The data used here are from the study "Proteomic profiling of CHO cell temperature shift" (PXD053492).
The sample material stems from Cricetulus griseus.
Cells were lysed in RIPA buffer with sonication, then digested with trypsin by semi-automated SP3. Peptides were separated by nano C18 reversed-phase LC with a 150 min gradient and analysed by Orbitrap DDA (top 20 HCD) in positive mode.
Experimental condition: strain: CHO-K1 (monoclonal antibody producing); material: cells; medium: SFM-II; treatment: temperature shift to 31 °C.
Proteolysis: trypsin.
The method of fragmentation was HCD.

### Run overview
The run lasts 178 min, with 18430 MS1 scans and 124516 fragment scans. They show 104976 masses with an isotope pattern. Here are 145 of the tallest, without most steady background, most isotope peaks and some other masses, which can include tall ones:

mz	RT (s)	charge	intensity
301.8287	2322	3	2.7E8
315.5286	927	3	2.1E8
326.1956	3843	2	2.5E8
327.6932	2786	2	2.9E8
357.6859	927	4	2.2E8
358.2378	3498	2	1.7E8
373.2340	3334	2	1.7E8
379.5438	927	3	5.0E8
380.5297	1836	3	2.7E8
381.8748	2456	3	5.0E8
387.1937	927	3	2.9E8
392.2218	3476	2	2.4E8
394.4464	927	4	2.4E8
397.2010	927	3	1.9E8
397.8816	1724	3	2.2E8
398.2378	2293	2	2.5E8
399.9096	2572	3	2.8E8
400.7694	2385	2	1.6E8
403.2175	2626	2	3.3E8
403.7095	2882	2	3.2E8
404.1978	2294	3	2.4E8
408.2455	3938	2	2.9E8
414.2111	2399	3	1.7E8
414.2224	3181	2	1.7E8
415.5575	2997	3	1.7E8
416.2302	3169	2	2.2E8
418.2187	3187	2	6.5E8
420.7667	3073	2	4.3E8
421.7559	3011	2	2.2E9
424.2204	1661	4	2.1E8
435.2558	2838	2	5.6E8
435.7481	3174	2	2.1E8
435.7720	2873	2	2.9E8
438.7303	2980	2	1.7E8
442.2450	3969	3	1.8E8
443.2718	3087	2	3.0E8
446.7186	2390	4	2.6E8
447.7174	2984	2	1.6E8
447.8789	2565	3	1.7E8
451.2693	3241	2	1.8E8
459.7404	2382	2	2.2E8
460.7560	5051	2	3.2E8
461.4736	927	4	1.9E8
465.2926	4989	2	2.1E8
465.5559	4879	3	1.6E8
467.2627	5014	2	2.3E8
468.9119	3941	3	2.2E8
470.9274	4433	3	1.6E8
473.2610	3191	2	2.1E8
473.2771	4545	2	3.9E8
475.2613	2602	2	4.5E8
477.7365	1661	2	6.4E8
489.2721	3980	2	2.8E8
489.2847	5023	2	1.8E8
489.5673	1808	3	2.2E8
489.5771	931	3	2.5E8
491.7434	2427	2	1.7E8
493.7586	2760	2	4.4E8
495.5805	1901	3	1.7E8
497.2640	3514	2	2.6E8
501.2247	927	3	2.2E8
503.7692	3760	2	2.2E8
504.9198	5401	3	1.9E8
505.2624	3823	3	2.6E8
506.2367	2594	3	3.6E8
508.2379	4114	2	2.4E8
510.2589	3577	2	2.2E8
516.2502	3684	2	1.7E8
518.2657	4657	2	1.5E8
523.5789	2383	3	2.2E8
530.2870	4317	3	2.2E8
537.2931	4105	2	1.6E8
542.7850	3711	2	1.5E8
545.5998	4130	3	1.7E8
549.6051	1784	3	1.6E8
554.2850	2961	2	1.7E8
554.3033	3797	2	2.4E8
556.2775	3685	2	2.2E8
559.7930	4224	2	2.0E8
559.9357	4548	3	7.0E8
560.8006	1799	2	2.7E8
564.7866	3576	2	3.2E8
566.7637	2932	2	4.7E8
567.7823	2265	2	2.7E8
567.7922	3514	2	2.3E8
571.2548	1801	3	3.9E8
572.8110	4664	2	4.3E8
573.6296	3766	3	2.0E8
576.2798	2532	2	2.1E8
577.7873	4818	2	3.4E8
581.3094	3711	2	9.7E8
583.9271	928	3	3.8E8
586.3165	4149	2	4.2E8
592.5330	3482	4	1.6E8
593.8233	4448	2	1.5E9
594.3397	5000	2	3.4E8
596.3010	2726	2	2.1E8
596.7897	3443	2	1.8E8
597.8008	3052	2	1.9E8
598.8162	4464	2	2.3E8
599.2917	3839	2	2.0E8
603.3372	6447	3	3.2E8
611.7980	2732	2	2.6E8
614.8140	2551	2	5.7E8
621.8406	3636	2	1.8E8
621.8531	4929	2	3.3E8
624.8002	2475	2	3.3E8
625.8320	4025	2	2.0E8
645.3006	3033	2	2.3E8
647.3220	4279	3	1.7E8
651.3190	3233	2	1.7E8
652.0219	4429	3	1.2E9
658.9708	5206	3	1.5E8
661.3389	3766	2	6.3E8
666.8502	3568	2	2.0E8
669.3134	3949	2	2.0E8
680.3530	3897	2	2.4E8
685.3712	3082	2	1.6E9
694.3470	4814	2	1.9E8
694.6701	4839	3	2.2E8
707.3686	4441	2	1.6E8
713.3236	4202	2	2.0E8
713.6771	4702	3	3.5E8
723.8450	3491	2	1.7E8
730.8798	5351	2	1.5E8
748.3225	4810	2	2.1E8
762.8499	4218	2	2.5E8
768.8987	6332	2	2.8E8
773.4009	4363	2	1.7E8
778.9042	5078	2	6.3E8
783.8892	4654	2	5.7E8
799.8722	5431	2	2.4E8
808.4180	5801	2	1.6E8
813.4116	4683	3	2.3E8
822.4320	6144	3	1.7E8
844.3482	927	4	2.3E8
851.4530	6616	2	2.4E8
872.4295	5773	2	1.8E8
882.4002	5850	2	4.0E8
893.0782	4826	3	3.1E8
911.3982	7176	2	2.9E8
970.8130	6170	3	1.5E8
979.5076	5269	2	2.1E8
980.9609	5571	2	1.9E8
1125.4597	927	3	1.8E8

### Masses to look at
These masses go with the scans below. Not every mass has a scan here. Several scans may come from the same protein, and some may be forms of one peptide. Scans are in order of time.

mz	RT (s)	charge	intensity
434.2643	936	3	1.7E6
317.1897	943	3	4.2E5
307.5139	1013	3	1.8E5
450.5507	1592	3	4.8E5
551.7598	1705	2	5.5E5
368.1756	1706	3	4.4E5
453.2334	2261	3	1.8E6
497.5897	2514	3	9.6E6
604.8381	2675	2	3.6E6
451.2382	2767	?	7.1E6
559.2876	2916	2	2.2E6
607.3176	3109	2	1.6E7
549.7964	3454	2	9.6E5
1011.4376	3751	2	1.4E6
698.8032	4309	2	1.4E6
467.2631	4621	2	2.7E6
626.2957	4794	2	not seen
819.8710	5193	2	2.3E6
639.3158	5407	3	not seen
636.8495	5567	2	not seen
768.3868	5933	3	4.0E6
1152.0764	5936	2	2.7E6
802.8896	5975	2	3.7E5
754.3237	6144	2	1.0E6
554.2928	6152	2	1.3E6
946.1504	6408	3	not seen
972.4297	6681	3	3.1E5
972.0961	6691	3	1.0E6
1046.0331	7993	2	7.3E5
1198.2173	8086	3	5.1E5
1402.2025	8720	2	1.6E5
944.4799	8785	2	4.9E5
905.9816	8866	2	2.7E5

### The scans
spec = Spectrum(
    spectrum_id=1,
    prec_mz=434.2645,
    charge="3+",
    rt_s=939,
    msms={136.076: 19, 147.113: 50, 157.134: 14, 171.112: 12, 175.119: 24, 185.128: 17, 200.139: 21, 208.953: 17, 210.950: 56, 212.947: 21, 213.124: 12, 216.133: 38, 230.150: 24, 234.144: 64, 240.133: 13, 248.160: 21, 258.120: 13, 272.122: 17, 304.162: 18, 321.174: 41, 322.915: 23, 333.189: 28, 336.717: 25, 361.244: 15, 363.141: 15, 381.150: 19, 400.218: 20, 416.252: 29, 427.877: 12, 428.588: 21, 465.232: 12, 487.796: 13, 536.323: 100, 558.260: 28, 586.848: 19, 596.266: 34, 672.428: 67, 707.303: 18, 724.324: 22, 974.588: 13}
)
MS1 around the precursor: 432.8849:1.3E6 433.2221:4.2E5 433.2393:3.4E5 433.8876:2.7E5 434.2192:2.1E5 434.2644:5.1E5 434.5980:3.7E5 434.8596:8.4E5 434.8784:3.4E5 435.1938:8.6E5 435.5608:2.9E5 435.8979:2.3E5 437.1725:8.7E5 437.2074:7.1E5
Proposed peptides:
1. KTPSSKPTILTK	99%
Peak labels: 147.11 = y1; 213.12 = b2-NH3; 230.15 = b2; 248.16 = y2; 272.12 = internal PSS; 336.72 = y6(2+); 361.24 = y3; 400.22 = internal PSSK; 428.59 = p-NH3(3+); 487.80 = y9(2+); 536.32 = y10(2+); 586.85 = y11(2+); 672.43 = y6; 974.59 = y9

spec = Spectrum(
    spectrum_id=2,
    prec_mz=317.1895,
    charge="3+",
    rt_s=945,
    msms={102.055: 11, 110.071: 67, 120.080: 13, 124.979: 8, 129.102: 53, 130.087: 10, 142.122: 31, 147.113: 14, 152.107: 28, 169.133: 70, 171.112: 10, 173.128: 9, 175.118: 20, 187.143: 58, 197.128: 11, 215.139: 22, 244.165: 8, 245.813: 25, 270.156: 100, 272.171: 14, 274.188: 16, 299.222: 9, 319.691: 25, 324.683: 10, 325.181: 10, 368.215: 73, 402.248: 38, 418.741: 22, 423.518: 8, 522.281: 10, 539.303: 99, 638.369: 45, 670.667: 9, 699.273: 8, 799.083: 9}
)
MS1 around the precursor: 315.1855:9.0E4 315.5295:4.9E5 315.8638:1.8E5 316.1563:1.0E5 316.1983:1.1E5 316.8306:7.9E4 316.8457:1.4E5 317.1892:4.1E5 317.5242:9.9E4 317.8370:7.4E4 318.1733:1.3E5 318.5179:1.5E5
Proposed peptides:
1. LTPVHQVR	99%
Peak labels: 110.07 = Imm-H; 175.12 = y1; 187.14 = a2; 197.13 = b2-H2O; 215.14 = b2; 245.81 = y6(3+); 270.16 = y4(2+); 274.19 = y2; 319.69 = y5(2+); 368.22 = y6(2+); 402.25 = y3; 418.74 = y7(2+); 522.28 = y4-NH3; 539.30 = y4; 638.37 = y5

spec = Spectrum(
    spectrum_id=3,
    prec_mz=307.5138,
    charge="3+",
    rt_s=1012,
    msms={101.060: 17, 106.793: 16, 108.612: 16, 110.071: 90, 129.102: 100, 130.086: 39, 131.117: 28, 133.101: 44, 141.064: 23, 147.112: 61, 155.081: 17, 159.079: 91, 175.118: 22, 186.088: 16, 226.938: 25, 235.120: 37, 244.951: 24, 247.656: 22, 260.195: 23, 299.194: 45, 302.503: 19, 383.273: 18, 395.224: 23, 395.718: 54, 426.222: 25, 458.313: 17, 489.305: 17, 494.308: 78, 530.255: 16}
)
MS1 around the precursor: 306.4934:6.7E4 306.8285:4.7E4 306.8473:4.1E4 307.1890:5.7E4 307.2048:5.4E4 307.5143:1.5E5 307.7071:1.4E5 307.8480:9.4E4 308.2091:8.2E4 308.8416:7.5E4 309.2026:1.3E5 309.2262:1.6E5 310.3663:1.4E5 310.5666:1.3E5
Proposed peptides: no reliable match

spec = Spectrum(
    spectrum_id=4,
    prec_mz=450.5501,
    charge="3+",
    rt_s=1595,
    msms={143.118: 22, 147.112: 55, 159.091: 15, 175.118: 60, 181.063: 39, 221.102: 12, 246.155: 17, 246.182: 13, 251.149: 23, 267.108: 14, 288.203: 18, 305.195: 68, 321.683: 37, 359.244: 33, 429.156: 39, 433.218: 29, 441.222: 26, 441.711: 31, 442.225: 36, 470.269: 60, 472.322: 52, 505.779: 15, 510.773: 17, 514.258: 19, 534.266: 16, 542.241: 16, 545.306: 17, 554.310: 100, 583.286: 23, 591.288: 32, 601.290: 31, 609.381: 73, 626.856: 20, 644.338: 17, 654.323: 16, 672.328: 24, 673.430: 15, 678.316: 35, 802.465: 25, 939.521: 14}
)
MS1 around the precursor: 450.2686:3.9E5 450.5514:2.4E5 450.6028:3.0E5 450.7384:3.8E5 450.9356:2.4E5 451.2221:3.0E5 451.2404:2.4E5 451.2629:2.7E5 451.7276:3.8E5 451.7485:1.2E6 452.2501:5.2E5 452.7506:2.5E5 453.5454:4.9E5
Proposed peptides:
1. IRDESASGSWNK	99%
Peak labels: 147.11 = y1; 159.09 = Imm-W; 514.26 = b4; 534.27 = y4; 583.29 = b5-H2O; 591.29 = y5; 601.29 = b5; 654.32 = b6-H2O; 672.33 = b6; 678.32 = y6

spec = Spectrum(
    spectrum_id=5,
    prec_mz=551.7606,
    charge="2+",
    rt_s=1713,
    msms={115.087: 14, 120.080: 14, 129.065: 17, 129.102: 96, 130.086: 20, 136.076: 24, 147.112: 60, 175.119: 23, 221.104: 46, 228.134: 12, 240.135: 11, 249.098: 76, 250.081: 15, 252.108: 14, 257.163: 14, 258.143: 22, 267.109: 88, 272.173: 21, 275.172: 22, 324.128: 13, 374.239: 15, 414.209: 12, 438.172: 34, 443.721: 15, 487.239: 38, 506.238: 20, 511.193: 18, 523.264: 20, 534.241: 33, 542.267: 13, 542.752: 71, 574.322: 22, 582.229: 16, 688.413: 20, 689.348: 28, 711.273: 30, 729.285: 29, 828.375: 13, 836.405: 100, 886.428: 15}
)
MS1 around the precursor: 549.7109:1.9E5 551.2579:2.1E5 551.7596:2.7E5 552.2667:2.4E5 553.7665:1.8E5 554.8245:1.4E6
Proposed peptides:
1. EHFDAEVQK	99%
Peak labels: 120.08 = Imm-F; 129.10 = y1-H2O; 130.09 = y1-NH3; 147.11 = y1; 228.13 = internal VQ; 249.10 = b2-H2O; 257.16 = y2-H2O; 258.14 = y2-NH3; 267.11 = b2; 275.17 = y2; 374.24 = y3; 487.24 = y8(2+); 511.19 = b4-H2O; 542.75 = p-H2O(2+); 574.32 = y5; 582.23 = b5-H2O; 689.35 = y6; 711.27 = b6-H2O; 729.29 = b6; 836.41 = y7

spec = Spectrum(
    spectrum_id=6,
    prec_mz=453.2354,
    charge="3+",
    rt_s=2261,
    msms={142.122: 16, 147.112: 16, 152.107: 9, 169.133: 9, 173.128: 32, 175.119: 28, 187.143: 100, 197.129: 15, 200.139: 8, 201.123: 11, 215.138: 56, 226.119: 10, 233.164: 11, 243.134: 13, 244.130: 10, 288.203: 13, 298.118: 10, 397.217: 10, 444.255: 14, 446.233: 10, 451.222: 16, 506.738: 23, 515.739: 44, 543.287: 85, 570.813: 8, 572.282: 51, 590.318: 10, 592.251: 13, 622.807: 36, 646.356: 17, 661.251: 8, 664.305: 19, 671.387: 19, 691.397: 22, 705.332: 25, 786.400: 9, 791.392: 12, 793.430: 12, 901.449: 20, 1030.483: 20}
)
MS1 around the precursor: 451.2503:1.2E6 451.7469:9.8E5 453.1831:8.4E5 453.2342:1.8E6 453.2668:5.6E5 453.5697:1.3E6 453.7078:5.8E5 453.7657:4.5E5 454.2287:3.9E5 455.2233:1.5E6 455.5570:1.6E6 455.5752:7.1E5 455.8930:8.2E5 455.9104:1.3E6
Proposed peptides:
1. LTIEDDKPAAER	99%
Peak labels: 175.12 = y1; 187.14 = a2; 197.13 = b2-H2O; 215.14 = b2; 243.13 = internal IE; 244.13 = internal DK; 446.23 = y4; 451.22 = y8(2+); 506.74 = y9-H2O(2+); 515.74 = y9(2+); 543.29 = y5; 572.28 = b5; 622.81 = y11(2+); 671.39 = y6; 786.40 = y7; 901.45 = y8; 1030.48 = y9

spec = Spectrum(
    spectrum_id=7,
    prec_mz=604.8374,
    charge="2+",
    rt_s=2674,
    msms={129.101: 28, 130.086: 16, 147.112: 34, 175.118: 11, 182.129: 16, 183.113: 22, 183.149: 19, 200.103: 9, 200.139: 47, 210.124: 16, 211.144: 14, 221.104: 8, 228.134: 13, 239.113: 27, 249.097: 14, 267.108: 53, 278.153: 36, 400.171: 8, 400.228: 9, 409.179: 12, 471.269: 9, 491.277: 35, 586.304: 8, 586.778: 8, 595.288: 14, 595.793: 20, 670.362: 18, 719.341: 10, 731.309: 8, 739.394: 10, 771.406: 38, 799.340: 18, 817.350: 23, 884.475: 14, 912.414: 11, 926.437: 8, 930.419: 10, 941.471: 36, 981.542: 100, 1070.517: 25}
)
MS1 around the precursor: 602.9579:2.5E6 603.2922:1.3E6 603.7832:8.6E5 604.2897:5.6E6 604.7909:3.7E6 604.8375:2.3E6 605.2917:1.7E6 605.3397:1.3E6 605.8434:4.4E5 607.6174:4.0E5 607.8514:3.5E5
Proposed peptides:
1. QVPLTAQAPQR	99%
Peak labels: 175.12 = y1; 200.14 = a2; 210.12 = b2-H2O; 228.13 = b2; 400.23 = y3; 471.27 = y4; 491.28 = y9(2+); 670.36 = y6; 771.41 = y7; 981.54 = y9

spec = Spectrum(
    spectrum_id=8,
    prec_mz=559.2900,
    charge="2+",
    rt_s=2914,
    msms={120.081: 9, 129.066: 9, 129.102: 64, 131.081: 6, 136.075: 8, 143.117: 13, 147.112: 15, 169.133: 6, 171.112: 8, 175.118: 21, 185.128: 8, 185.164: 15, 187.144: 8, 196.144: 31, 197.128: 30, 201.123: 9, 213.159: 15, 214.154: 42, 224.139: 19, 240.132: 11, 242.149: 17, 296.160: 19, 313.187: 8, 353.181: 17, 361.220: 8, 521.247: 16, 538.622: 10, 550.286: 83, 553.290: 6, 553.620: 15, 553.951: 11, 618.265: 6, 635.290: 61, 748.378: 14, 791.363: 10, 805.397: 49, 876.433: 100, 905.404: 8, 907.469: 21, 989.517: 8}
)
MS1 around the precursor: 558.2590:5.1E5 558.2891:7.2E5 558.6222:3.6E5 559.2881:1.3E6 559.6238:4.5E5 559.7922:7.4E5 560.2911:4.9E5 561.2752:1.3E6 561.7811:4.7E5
Proposed peptides:
1. QLAGLNC(cam)SVR	99%
Peak labels: 129.07 = internal AG; 143.12 = internal GL-CO; 171.11 = internal GL; 175.12 = y1; 185.13 = internal LA; 214.15 = a2; 224.14 = b2-H2O; 242.15 = b2; 296.16 = b3-NH3; 313.19 = b3; 353.18 = b4-NH3; 361.22 = y3; 521.25 = y4; 550.29 = p-H2O(2+); 618.27 = y5-NH3; 635.29 = y5; 748.38 = y6; 805.40 = y7; 876.43 = y8; 989.52 = y9

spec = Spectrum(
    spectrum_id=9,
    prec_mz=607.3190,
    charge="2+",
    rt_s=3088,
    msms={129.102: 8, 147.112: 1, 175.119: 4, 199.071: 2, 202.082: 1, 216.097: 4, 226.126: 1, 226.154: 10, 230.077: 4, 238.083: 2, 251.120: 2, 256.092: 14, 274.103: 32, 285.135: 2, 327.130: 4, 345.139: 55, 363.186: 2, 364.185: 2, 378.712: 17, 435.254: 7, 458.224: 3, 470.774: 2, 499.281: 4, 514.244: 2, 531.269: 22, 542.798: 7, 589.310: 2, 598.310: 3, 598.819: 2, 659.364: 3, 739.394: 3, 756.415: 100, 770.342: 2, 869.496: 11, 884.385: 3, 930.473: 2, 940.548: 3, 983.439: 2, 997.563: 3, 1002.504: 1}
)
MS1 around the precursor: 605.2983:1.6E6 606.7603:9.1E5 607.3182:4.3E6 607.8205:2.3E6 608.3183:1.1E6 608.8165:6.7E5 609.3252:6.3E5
Proposed peptides:
1. (ac)-SSGALPKPQMR	99%
Peak labels: 175.12 = y1; 199.07 = b2-H2O; 216.10 = internal SGA; 226.15 = internal PK; 256.09 = b3-H2O; 274.10 = b3; 327.13 = b4-H2O; 345.14 = b4; 378.71 = y6(2+); 435.25 = y7(2+); 458.22 = b5; 470.77 = y8(2+); 499.28 = y9(2+); 514.24 = y4-NH3; 531.27 = y4; 542.80 = y10(2+); 598.31 = p-H2O(2+); 659.36 = y5; 739.39 = y6-NH3; 756.42 = y6; 869.50 = y7; 997.56 = y9

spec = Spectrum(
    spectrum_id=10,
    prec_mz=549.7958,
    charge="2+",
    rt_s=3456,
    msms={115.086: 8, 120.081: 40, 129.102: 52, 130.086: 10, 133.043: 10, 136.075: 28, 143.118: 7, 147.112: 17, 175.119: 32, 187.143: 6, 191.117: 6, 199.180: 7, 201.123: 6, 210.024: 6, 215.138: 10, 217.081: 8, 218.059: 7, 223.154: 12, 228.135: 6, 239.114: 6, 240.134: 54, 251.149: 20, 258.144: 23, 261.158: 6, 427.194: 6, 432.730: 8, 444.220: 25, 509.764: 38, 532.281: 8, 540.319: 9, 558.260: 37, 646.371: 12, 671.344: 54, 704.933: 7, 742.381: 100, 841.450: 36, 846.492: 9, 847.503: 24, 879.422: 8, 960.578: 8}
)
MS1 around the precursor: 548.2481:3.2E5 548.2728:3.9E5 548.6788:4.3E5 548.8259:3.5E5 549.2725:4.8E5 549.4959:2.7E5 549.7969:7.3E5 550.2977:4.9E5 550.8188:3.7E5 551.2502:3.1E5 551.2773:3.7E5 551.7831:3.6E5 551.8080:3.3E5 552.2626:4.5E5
Proposed peptides:
1. GSLVAINPGDR	99%
Peak labels: 175.12 = y1; 201.12 = internal SL; 228.14 = internal IN; 240.13 = b3-H2O; 258.14 = b3; 427.19 = y4-NH3; 444.22 = y4; 558.26 = y5; 671.34 = y6; 742.38 = y7; 841.45 = y8

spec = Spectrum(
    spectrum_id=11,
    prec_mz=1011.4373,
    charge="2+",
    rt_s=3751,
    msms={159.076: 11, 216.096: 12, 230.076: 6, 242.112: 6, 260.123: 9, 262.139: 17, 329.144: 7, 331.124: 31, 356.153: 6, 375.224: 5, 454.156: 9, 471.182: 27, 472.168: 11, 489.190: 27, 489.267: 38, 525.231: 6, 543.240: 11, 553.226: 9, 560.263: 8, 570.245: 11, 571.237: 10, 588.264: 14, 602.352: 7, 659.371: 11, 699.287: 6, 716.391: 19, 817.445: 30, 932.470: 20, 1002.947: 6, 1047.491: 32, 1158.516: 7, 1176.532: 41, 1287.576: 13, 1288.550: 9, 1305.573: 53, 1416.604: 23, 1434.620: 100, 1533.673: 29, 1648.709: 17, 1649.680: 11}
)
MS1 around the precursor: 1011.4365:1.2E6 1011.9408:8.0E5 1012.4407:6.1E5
Proposed peptides:
1. SATNDVEEEDDTGGINLDK	99%
Peak labels: 159.08 = b2; 216.10 = internal TN; 230.08 = internal ND; 242.11 = b3-H2O; 260.12 = b3; 262.14 = y2; 329.14 = internal NDV; 331.12 = internal TND; 356.15 = b4-H2O; 375.22 = y3; 471.18 = b5-H2O; 472.17 = b5-NH3; 489.19 = b5; 489.27 = y4; 560.26 = a6; 570.25 = b6-H2O; 571.24 = b6-NH3; 588.26 = b6; 602.35 = y5; 659.37 = y6; 699.29 = b7-H2O; 716.39 = y7; 817.45 = y8; 932.47 = y9; 1047.49 = y10; 1158.52 = y11-H2O; 1176.53 = y11; 1287.58 = y12-H2O; 1288.55 = y12-NH3; 1305.57 = y12; 1416.60 = y13-H2O; 1434.62 = y13; 1533.67 = y14; 1648.71 = y15

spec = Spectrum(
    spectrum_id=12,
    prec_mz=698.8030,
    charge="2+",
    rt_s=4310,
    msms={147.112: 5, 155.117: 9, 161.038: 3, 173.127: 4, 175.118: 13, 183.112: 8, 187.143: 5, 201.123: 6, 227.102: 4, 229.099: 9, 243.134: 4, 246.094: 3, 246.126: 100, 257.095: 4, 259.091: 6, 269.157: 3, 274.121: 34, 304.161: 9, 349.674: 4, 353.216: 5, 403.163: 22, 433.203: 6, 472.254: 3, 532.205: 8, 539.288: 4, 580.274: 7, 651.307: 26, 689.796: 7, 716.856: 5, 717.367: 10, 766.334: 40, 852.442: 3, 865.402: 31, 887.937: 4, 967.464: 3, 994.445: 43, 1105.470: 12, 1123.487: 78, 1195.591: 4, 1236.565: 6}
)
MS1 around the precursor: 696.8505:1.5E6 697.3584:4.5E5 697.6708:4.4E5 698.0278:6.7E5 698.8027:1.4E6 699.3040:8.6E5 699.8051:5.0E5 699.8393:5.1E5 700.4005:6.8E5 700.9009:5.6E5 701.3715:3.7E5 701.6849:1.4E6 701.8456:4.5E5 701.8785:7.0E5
Proposed peptides:
1. C(cam)LEEVDAFEER	99%
Peak labels: 175.12 = y1; 243.13 = internal LE; 246.13 = a2; 259.09 = internal EE; 274.12 = b2; 304.16 = y2; 403.16 = b3; 433.20 = y3; 532.21 = b4; 580.27 = y4; 651.31 = y5; 689.80 = p-H2O(2+); 766.33 = y6; 865.40 = y7; 994.45 = y8; 1105.47 = y9-H2O; 1123.49 = y9; 1236.57 = y10

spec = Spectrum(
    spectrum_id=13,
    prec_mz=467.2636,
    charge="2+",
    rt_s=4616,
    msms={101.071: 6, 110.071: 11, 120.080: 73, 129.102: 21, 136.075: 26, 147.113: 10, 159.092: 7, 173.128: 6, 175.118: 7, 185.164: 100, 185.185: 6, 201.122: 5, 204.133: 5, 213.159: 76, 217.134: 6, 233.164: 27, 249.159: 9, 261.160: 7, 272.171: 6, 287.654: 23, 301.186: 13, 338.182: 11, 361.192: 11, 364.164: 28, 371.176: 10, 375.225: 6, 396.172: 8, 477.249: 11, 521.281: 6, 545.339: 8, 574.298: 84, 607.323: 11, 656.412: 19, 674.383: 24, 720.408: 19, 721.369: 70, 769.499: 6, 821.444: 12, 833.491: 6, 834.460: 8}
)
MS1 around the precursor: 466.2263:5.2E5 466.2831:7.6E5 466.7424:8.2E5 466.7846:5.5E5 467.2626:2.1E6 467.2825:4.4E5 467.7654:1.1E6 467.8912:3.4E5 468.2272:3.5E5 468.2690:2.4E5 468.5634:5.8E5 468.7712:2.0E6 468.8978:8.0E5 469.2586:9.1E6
Proposed peptides:
1. VLFPLC(cam)GK	99%
Peak labels: 120.08 = Imm-F; 129.10 = y1-H2O; 147.11 = y1; 185.16 = a2; 204.13 = y2; 213.16 = b2; 233.16 = internal LF-CO; 261.16 = internal LF; 287.65 = y5(2+); 361.19 = y6(2+); 364.16 = y3; 371.18 = internal PLC(cam); 477.25 = y4; 574.30 = y5; 721.37 = y6; 834.46 = y7

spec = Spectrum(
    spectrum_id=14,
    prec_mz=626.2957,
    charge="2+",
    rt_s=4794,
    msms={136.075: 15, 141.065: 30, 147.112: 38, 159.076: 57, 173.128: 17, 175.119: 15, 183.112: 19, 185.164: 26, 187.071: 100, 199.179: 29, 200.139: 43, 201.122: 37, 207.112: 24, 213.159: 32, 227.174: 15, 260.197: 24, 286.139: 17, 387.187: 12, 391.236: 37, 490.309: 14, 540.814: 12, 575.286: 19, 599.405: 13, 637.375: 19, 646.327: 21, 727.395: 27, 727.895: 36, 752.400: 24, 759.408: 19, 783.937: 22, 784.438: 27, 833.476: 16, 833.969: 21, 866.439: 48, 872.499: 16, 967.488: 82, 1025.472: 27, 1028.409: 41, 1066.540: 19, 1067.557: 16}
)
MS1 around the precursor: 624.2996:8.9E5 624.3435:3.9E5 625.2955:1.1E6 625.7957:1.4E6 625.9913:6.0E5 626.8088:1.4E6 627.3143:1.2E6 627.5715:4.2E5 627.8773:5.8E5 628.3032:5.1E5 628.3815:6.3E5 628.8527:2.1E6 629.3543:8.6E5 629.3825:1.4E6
Proposed peptides: unknown

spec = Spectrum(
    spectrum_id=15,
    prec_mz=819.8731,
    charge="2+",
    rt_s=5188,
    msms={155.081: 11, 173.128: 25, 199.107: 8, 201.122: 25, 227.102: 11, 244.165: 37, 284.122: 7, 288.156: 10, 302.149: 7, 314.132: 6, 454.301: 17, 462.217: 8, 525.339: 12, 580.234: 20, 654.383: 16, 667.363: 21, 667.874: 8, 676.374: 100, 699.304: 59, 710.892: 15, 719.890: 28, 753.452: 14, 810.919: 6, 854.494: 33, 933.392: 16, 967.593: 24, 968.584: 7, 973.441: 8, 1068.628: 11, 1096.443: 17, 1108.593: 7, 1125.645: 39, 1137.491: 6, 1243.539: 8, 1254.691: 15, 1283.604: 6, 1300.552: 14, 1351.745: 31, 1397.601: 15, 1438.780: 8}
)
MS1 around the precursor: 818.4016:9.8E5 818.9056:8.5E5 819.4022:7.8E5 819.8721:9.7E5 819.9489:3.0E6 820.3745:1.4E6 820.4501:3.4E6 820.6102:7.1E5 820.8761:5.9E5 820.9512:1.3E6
Proposed peptides:
1. AGLPGFYDPC(cam)VGEEK	90%
Peak labels: 462.22 = y4; 699.30 = y12(2+); 933.39 = y8; 1096.44 = y9; 1243.54 = y10; 1300.55 = y11; 1397.60 = y12

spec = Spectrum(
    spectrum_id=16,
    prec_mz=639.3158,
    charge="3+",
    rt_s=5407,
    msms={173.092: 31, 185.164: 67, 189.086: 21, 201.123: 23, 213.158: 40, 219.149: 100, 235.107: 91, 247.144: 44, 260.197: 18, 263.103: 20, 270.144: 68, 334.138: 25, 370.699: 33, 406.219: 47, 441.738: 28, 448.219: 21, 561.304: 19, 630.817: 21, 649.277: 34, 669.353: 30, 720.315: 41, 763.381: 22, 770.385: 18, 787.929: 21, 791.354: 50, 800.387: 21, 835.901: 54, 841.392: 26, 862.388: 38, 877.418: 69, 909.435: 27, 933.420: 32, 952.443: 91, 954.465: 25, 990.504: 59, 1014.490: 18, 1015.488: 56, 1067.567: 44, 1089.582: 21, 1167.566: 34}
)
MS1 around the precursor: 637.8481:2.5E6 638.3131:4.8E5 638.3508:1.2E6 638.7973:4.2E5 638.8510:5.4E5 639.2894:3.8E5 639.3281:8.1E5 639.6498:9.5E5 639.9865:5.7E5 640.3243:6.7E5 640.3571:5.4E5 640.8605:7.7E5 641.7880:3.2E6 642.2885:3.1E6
Proposed peptides:
1. TAPSAVTAAAAAAAAAEEESR	90%
Peak labels: 173.09 = b2; 270.14 = b3; 649.28 = y5; 720.32 = y6; 791.35 = y7; 862.39 = y8; 933.42 = y9

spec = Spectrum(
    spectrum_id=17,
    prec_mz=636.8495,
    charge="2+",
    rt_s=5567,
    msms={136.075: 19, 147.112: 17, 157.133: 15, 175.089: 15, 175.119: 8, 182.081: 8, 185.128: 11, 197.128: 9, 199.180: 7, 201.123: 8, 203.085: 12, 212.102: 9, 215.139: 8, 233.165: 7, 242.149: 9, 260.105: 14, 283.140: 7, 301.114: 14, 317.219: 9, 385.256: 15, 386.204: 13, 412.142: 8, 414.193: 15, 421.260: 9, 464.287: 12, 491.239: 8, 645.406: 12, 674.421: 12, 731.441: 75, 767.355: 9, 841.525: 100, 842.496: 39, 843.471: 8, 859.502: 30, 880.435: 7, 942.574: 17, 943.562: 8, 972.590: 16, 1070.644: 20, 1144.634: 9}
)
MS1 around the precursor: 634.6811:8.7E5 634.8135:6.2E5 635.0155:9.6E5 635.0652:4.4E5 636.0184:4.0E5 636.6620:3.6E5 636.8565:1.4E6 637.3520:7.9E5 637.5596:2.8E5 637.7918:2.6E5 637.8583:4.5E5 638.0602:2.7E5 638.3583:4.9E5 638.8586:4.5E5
Proposed peptides:
1. GAGDLQGPLFGLK	99%
Peak labels: 147.11 = y1; 283.14 = internal QGP; 301.11 = b4; 317.22 = y3; 386.20 = a5; 414.19 = b5; 464.29 = y4; 674.42 = y6; 731.44 = y7; 859.50 = y8; 972.59 = y9; 1144.63 = y11

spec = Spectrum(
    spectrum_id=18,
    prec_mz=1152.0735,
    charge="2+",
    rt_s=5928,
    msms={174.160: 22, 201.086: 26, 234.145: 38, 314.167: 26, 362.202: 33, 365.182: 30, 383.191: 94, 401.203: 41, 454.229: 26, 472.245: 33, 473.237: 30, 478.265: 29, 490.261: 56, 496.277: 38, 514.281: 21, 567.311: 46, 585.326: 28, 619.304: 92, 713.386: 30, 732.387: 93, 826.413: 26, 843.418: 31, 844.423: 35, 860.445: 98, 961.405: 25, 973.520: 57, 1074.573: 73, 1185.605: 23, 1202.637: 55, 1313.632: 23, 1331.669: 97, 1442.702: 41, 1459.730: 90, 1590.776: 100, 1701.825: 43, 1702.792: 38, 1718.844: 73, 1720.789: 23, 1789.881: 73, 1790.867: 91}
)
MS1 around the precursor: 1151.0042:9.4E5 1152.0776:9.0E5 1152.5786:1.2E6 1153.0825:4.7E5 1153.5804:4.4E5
Proposed peptides:
1. EALSLAQMQEQTLQLEQQSK	99%
Peak labels: 201.09 = b2; 234.15 = y2; 314.17 = b3; 362.20 = y3; 383.19 = b4-H2O; 401.20 = b4; 472.25 = y4-H2O; 473.24 = y4-NH3; 490.26 = y4; 496.28 = b5-H2O; 514.28 = b5; 567.31 = b6-H2O; 585.33 = b6; 619.30 = y5; 713.39 = b7; 732.39 = y6; 826.41 = b8-H2O; 843.42 = y7-NH3; 844.42 = b8; 860.45 = y7; 973.52 = y8; 1074.57 = y9; 1185.61 = y10-NH3; 1202.64 = y10; 1331.67 = y11; 1442.70 = y12-NH3; 1459.73 = y12; 1590.78 = y13; 1701.83 = y14-NH3; 1718.84 = y14; 1789.88 = y15

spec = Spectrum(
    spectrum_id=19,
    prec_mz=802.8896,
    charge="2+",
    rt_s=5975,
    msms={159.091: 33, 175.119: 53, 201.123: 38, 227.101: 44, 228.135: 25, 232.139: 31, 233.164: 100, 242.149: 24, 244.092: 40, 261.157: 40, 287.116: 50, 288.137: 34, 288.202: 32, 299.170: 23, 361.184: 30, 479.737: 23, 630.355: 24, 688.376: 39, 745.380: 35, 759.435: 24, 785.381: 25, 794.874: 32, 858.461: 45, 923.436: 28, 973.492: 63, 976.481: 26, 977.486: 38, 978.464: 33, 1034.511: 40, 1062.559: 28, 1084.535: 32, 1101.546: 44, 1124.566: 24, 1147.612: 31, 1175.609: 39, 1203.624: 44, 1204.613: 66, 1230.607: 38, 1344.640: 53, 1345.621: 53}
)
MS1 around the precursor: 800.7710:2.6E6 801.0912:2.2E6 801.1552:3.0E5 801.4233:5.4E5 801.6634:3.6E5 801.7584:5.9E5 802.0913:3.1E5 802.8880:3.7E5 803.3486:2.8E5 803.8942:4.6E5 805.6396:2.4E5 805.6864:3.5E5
Proposed peptides:
1. FLNEQDLDELVNR	90%
Peak labels: 175.12 = y1; 233.16 = a2; 261.16 = b2; 630.36 = y5; 745.38 = y6; 858.46 = y7; 973.49 = y8; 1084.54 = y9-NH3; 1101.55 = y9; 1230.61 = y10; 1344.64 = y11

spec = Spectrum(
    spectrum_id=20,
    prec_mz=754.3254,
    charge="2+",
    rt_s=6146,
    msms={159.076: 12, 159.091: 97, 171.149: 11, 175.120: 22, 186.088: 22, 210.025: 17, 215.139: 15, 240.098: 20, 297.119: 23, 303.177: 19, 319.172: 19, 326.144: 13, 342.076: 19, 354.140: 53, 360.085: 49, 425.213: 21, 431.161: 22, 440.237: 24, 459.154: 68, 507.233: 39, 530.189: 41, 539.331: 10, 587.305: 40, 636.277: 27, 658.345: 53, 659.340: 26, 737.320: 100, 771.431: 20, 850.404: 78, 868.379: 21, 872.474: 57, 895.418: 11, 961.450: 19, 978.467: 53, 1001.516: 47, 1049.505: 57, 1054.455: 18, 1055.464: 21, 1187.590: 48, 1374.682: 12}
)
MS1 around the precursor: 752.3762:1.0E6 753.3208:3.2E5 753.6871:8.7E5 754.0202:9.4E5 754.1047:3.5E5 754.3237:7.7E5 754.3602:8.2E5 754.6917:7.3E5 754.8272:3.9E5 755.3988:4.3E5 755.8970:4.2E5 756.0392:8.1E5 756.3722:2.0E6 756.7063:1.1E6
Proposed peptides:
1. C(pyrocam)SEVAQLTEGMSGR	70%
Peak labels: 175.12 = y1; 215.14 = internal LT; 319.17 = y3; 342.08 = b3-H2O; 360.09 = b3; 431.16 = a4; 459.15 = b4; 507.23 = y5; 530.19 = b5; 636.28 = y6; 737.32 = y7; 850.40 = y8; 961.45 = y9-NH3; 978.47 = y9; 1049.51 = y10

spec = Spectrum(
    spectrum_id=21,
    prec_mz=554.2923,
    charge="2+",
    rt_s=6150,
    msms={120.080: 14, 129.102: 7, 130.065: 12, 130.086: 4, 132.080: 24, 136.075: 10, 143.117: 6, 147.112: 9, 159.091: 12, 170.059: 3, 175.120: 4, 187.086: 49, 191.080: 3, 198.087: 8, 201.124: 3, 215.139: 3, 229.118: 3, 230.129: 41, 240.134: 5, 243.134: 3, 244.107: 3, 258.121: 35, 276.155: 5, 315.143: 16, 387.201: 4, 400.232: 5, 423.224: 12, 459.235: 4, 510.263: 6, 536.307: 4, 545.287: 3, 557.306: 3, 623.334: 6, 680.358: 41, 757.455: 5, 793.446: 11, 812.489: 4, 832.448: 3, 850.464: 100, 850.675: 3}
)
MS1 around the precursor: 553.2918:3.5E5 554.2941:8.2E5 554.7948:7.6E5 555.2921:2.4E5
Proposed peptides:
1. AWGIGSLFEK	99%
Peak labels: 120.08 = Imm-F; 129.10 = y1-H2O; 130.09 = y1-NH3; 147.11 = y1; 159.09 = Imm-W; 201.12 = internal SL; 230.13 = a2; 244.11 = internal WG; 258.12 = b2; 276.16 = y2; 315.14 = b3; 423.22 = y3; 510.26 = y9-NH3(2+); 536.31 = y4; 545.29 = p-H2O(2+); 623.33 = y5; 680.36 = y6; 793.45 = y7; 850.46 = y8

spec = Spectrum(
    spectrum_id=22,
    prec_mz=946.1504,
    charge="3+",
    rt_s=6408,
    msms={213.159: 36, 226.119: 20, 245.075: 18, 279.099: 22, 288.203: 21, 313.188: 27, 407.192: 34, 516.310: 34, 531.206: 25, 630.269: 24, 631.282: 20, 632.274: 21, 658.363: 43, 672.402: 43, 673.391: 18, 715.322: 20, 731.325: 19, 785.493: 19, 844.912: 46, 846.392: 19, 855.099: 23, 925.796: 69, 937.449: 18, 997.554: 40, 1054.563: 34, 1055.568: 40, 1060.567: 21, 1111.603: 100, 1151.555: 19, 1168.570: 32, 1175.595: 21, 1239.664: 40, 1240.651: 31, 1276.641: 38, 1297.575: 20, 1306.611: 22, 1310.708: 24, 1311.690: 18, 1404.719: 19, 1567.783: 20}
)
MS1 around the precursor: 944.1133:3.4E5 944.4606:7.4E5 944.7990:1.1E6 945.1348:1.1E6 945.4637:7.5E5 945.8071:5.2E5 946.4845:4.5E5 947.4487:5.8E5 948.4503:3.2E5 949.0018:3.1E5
Proposed peptides:
1. ALQAGQLESQAALDEAQGGPDLGVVELR via the M+1 peak	85%
Peak labels: 288.20 = y2; 313.19 = b3; 516.31 = y4; 672.40 = y6; 785.49 = y7; 997.55 = y9; 1111.60 = y11; 1151.56 = b12-NH3; 1239.66 = y12; 1310.71 = y13

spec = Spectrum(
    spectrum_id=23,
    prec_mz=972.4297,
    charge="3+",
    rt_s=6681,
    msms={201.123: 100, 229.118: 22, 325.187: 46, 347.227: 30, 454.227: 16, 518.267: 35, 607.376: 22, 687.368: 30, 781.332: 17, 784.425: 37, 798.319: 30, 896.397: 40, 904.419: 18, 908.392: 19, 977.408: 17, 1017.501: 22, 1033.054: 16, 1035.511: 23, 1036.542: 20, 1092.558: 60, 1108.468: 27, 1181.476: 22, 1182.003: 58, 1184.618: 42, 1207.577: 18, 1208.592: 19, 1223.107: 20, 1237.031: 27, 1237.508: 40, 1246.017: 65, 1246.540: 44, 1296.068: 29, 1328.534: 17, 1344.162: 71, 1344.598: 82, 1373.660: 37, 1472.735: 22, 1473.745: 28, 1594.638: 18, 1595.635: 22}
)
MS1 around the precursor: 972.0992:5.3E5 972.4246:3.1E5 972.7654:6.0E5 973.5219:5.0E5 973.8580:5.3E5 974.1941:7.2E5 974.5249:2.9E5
Proposed peptides: unassigned

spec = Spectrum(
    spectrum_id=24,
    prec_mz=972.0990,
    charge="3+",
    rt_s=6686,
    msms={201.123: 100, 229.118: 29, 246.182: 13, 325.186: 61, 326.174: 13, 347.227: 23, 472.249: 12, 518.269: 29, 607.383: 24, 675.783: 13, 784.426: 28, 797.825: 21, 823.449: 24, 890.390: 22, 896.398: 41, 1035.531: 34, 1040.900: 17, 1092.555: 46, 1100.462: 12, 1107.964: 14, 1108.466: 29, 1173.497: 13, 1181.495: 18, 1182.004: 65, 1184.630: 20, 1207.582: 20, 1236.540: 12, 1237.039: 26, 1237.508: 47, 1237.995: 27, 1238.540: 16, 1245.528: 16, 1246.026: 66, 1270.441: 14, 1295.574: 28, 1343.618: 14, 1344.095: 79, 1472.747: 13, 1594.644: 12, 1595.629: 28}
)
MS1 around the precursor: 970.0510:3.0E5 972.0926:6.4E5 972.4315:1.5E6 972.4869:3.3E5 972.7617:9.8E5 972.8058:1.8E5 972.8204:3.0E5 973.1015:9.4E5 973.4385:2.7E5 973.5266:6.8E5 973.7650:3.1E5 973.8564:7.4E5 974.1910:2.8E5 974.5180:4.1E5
Proposed peptides:
1. EVPVQFFDRDDDDEDGPDTDFLTVK	99%
Peak labels: 201.12 = a2; 229.12 = b2; 246.18 = y2; 325.19 = internal PVQ; 326.17 = b3; 347.23 = y3; 518.27 = y9(2+); 607.38 = y5; 823.45 = y7; 1035.53 = y9; 1092.56 = y10; 1107.96 = y19(2+); 1108.47 = y19(2+) M+1; 1181.50 = y20(2+); 1207.58 = y11; 1236.54 = y21-H2O(2+); 1237.04 = y21-H2O(2+) M+1; 1245.53 = y21(2+)

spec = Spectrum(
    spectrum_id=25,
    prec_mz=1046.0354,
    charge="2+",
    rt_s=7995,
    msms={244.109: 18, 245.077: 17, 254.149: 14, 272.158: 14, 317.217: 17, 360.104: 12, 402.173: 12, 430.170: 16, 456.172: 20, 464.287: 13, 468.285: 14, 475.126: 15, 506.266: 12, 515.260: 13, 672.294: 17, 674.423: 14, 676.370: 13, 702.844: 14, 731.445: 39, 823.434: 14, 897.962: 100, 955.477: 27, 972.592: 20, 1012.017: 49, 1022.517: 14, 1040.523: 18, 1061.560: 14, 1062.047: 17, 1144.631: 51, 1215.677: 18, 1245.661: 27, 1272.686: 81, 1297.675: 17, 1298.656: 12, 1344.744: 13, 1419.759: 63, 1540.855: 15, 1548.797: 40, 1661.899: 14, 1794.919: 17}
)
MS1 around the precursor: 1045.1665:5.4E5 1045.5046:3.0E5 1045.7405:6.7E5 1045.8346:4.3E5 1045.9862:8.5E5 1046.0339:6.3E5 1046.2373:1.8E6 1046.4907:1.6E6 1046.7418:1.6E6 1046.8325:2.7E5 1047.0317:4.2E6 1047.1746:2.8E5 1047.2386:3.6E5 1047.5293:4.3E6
Against scan 17, the neutral mass is about 818.37 Da heavier. Recurring here: scan 17's y3, y4, y6, y7, y9 and y11.
Proposed peptides:
1. GWGELEFGAGDLQGPLFGLK	90%
Peak labels: 244.11 = b2; 317.22 = y3; 430.17 = b4; 464.29 = y4; 672.29 = b6; 674.42 = y6; 731.45 = y7; 972.59 = y9; 1144.63 = y11; 1215.68 = y12; 1272.69 = y13; 1419.76 = y14; 1548.80 = y15; 1661.90 = y16
Probably co-isolated: LGTITPDGADVYSYDEDDMVLDPSLAEHLSHFGIDMLK, 4+, precursor 1045.74. Ions: 272.16 = b3; 506.27 = y4; 676.37 = y6; 823.43 = y7; 1040.52 = b11; 1297.68 = y11; 1794.92 = y16

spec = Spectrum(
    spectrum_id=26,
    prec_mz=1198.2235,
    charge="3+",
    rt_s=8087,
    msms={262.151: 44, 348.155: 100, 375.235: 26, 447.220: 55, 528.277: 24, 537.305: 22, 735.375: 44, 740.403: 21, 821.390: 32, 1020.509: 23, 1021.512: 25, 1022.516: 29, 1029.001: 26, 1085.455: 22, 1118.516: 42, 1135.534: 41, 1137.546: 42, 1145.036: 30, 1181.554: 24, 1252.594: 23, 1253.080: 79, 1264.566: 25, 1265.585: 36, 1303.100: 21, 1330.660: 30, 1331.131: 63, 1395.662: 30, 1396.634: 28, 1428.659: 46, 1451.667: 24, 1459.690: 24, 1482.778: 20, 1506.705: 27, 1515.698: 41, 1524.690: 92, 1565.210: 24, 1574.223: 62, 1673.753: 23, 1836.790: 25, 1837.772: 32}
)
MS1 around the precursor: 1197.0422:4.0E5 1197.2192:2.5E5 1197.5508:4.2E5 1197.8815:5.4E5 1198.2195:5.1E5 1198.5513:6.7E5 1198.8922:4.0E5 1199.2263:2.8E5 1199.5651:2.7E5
Proposed peptides:
1. EAFVVEEEGVSETMTEEQSHSFLAEFINYIK	60%
Peak labels: 348.16 = b3; 447.22 = b4; 528.28 = b5-H2O; 537.31 = y4; 1135.53 = y19-H2O(2+); 1252.59 = y21(2+); 1459.69 = y25(2+); 1515.70 = y26-NH3(2+); 1565.21 = y27-NH3(2+)

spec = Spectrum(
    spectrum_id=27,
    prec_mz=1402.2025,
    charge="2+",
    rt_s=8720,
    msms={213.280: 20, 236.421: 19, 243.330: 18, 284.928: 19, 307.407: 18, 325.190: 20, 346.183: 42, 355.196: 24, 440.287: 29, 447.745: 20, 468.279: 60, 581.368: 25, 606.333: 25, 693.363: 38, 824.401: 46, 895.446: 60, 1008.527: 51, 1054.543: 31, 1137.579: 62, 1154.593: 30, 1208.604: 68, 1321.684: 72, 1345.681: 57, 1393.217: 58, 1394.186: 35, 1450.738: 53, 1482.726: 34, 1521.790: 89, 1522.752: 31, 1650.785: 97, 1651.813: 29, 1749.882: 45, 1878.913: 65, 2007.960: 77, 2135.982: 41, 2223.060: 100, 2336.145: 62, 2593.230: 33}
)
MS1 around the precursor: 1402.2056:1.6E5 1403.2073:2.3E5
Proposed peptides:
1. IPGTVLSQEEVEAELAELAMSFLGNR	99%
Peak labels: 346.18 = y3; 355.20 = internal PGTV; 440.29 = a5; 468.28 = b5; 581.37 = b6; 606.33 = y5; 693.36 = y6; 824.40 = y7; 895.45 = y8; 1008.53 = y9; 1054.54 = b10; 1137.58 = y10; 1208.60 = y11; 1321.68 = y12; 1345.68 = y25(2+); 1393.22 = p-H2O(2+); 1450.74 = y13; 1482.73 = b14; 1521.79 = y14; 1650.79 = y15; 1749.88 = y16; 1878.91 = y17; 2007.96 = y18; 2223.06 = y20; 2336.15 = y21; 2593.23 = y24

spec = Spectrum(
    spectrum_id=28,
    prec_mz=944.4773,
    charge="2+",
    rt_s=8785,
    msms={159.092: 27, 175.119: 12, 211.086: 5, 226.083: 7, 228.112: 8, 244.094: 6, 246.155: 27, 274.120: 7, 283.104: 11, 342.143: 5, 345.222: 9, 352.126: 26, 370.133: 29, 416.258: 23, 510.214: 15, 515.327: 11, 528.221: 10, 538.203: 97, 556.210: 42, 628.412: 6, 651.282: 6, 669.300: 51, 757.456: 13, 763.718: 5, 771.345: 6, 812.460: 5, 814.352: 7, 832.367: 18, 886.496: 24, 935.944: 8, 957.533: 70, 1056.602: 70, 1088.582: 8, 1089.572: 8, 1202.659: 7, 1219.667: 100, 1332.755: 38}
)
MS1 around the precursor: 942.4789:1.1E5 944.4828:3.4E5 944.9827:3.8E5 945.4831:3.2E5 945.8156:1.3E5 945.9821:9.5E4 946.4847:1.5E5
Proposed peptides:
1. (pyro)-QNGSWLYVAEELVAVAR	99%
Peak labels: 159.09 = Imm-W; 175.12 = y1; 226.08 = b2; 246.16 = y2; 274.12 = internal SW; 283.10 = b3; 342.14 = a4; 345.22 = y3; 352.13 = b4-H2O; 370.13 = b4; 416.26 = y4; 515.33 = y5; 528.22 = a5; 538.20 = b5-H2O; 556.21 = b5; 628.41 = y6; 651.28 = b6-H2O; 669.30 = b6; 757.46 = y7; 814.35 = b7-H2O; 832.37 = b7; 886.50 = y8; 957.53 = y9; 1056.60 = y10; 1202.66 = y11-NH3; 1219.67 = y11; 1332.76 = y12

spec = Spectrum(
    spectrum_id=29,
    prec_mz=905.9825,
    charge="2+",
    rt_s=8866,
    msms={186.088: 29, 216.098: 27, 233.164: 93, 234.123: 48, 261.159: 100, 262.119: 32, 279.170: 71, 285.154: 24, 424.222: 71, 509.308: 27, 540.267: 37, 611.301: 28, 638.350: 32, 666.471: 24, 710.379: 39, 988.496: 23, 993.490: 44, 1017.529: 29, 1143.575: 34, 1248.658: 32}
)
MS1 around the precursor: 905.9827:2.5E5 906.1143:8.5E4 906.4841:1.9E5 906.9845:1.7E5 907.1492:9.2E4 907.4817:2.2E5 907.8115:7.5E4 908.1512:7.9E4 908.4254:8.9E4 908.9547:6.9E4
Proposed peptides:
1. FIYITPEELAAVANFI	90%
Peak labels: 186.09 = internal AN; 233.16 = a2; 234.12 = internal NF-CO; 261.16 = b2; 262.12 = internal NF; 279.17 = y2; 285.15 = internal VAN; 424.22 = b3; 540.27 = internal PEELA; 611.30 = internal PEELAA; 638.35 = b5; 993.49 = b8; 1248.66 = b11

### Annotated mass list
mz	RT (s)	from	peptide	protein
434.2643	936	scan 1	KTPSSKPTILTK	RRP15-like protein (G3GRE9)
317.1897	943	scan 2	LTPVHQVR	Utp18
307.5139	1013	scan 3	unassigned	-
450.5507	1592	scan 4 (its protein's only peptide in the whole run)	IRDESASGSWNK	Xylulose kinase (A0A061I7V5) (rests on one peptide)
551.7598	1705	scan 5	EHFDAEVQK	Tpmt
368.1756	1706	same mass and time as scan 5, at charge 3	EHFDAEVQK	Tpmt
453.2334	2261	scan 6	LTIEDDKPAAER	Utp18
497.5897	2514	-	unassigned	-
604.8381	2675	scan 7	QVPLTAQAPQR	Ppm1f
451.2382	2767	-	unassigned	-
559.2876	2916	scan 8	QLAGLNC(cam)SVR	Nup50
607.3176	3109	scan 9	(ac)-SSGALPKPQMR	Cytochrome c oxidase subunit 6C (A0A8C2LBE9)
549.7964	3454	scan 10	GSLVAINPGDR	Tpmt
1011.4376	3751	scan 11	SATNDVEEEDDTGGINLDK	Ddx10
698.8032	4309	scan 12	C(cam)LEEVDAFEER	Tpmt
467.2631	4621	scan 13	VLFPLC(cam)GK	Tpmt
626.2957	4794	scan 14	unassigned	-
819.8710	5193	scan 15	AGLPGFYDPC(cam)VGEEK	Dnajc11
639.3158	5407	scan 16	TAPSAVTAAAAAAAAAEEESR	Utp18
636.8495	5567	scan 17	GAGDLQGPLFGLK	Dnajc11
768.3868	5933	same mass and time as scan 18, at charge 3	EALSLAQMQEQTLQLEQQSK	ATPase family AAA domain-containing protein 3A (G3I432)
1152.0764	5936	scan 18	EALSLAQMQEQTLQLEQQSK	ATPase family AAA domain-containing protein 3A (G3I432)
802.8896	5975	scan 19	FLNEQDLDELVNR	Zhx1
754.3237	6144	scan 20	C(pyrocam)SEVAQLTEGMSGR (uncertain)	ATPase family AAA domain-containing protein 3A (G3I432), if the peptide is right
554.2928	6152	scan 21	AWGIGSLFEK	Tpmt
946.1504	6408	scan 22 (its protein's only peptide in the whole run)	ALQAGQLESQAALDEAQGGPDLGVVELR via the M+1 peak	Serine/threonine-protein kinase N1 (G3HD16) (rests on one peptide)
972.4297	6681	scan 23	unassigned	-
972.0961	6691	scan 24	EVPVQFFDRDDDDEDGPDTDFLTVK	Ddx10
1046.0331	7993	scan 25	GWGELEFGAGDLQGPLFGLK	Dnajc11
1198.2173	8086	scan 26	EAFVVEEEGVSETMTEEQSHSFLAEFINYIK (uncertain)	DDRGK domain-containing protein 1 (G3H437), if the peptide is right
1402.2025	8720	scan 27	IPGTVLSQEEVEAELAELAMSFLGNR	Ppm1f
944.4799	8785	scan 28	(pyro)-QNGSWLYVAEELVAVAR	Ppm1f
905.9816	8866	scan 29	FIYITPEELAAVANFI	DDRGK domain-containing protein 1 (G3H437)

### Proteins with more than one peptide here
- Scans 2, 6 and 16: 3 peptides of U3 small nucleolar RNA-associated protein 18 homolog (Utp18, A0A9J7JTS5). These scans cover residues 65-85, 92-103 and 345-352 of its 571 residues.
- Scans 5, 10, 12, 13 and 21: 5 peptides of Thiopurine S-methyltransferase (Tpmt, A0A8C2LC84). These scans cover residues 11-19, 64-71, 152-162, 215-225 and 228-237 of its 244 residues.
- Scans 7, 27 and 28: 3 peptides of Protein phosphatase 1F (Ppm1f, G3HFY1). These scans cover residues 43-68, 137-147 and 376-392 of its 448 residues.
- Scans 11 and 24: 2 peptides of ATP-dependent RNA helicase (Ddx10, G3HFP5). These scans cover residues 618-642 and 709-727 of its 877 residues.
- Scans 15, 17 and 25: 3 peptides of DnaJ homolog subfamily C member 11 (Dnajc11, A0A9J7FBL4). These scans cover residues 207-226 and 509-523 of its 559 residues.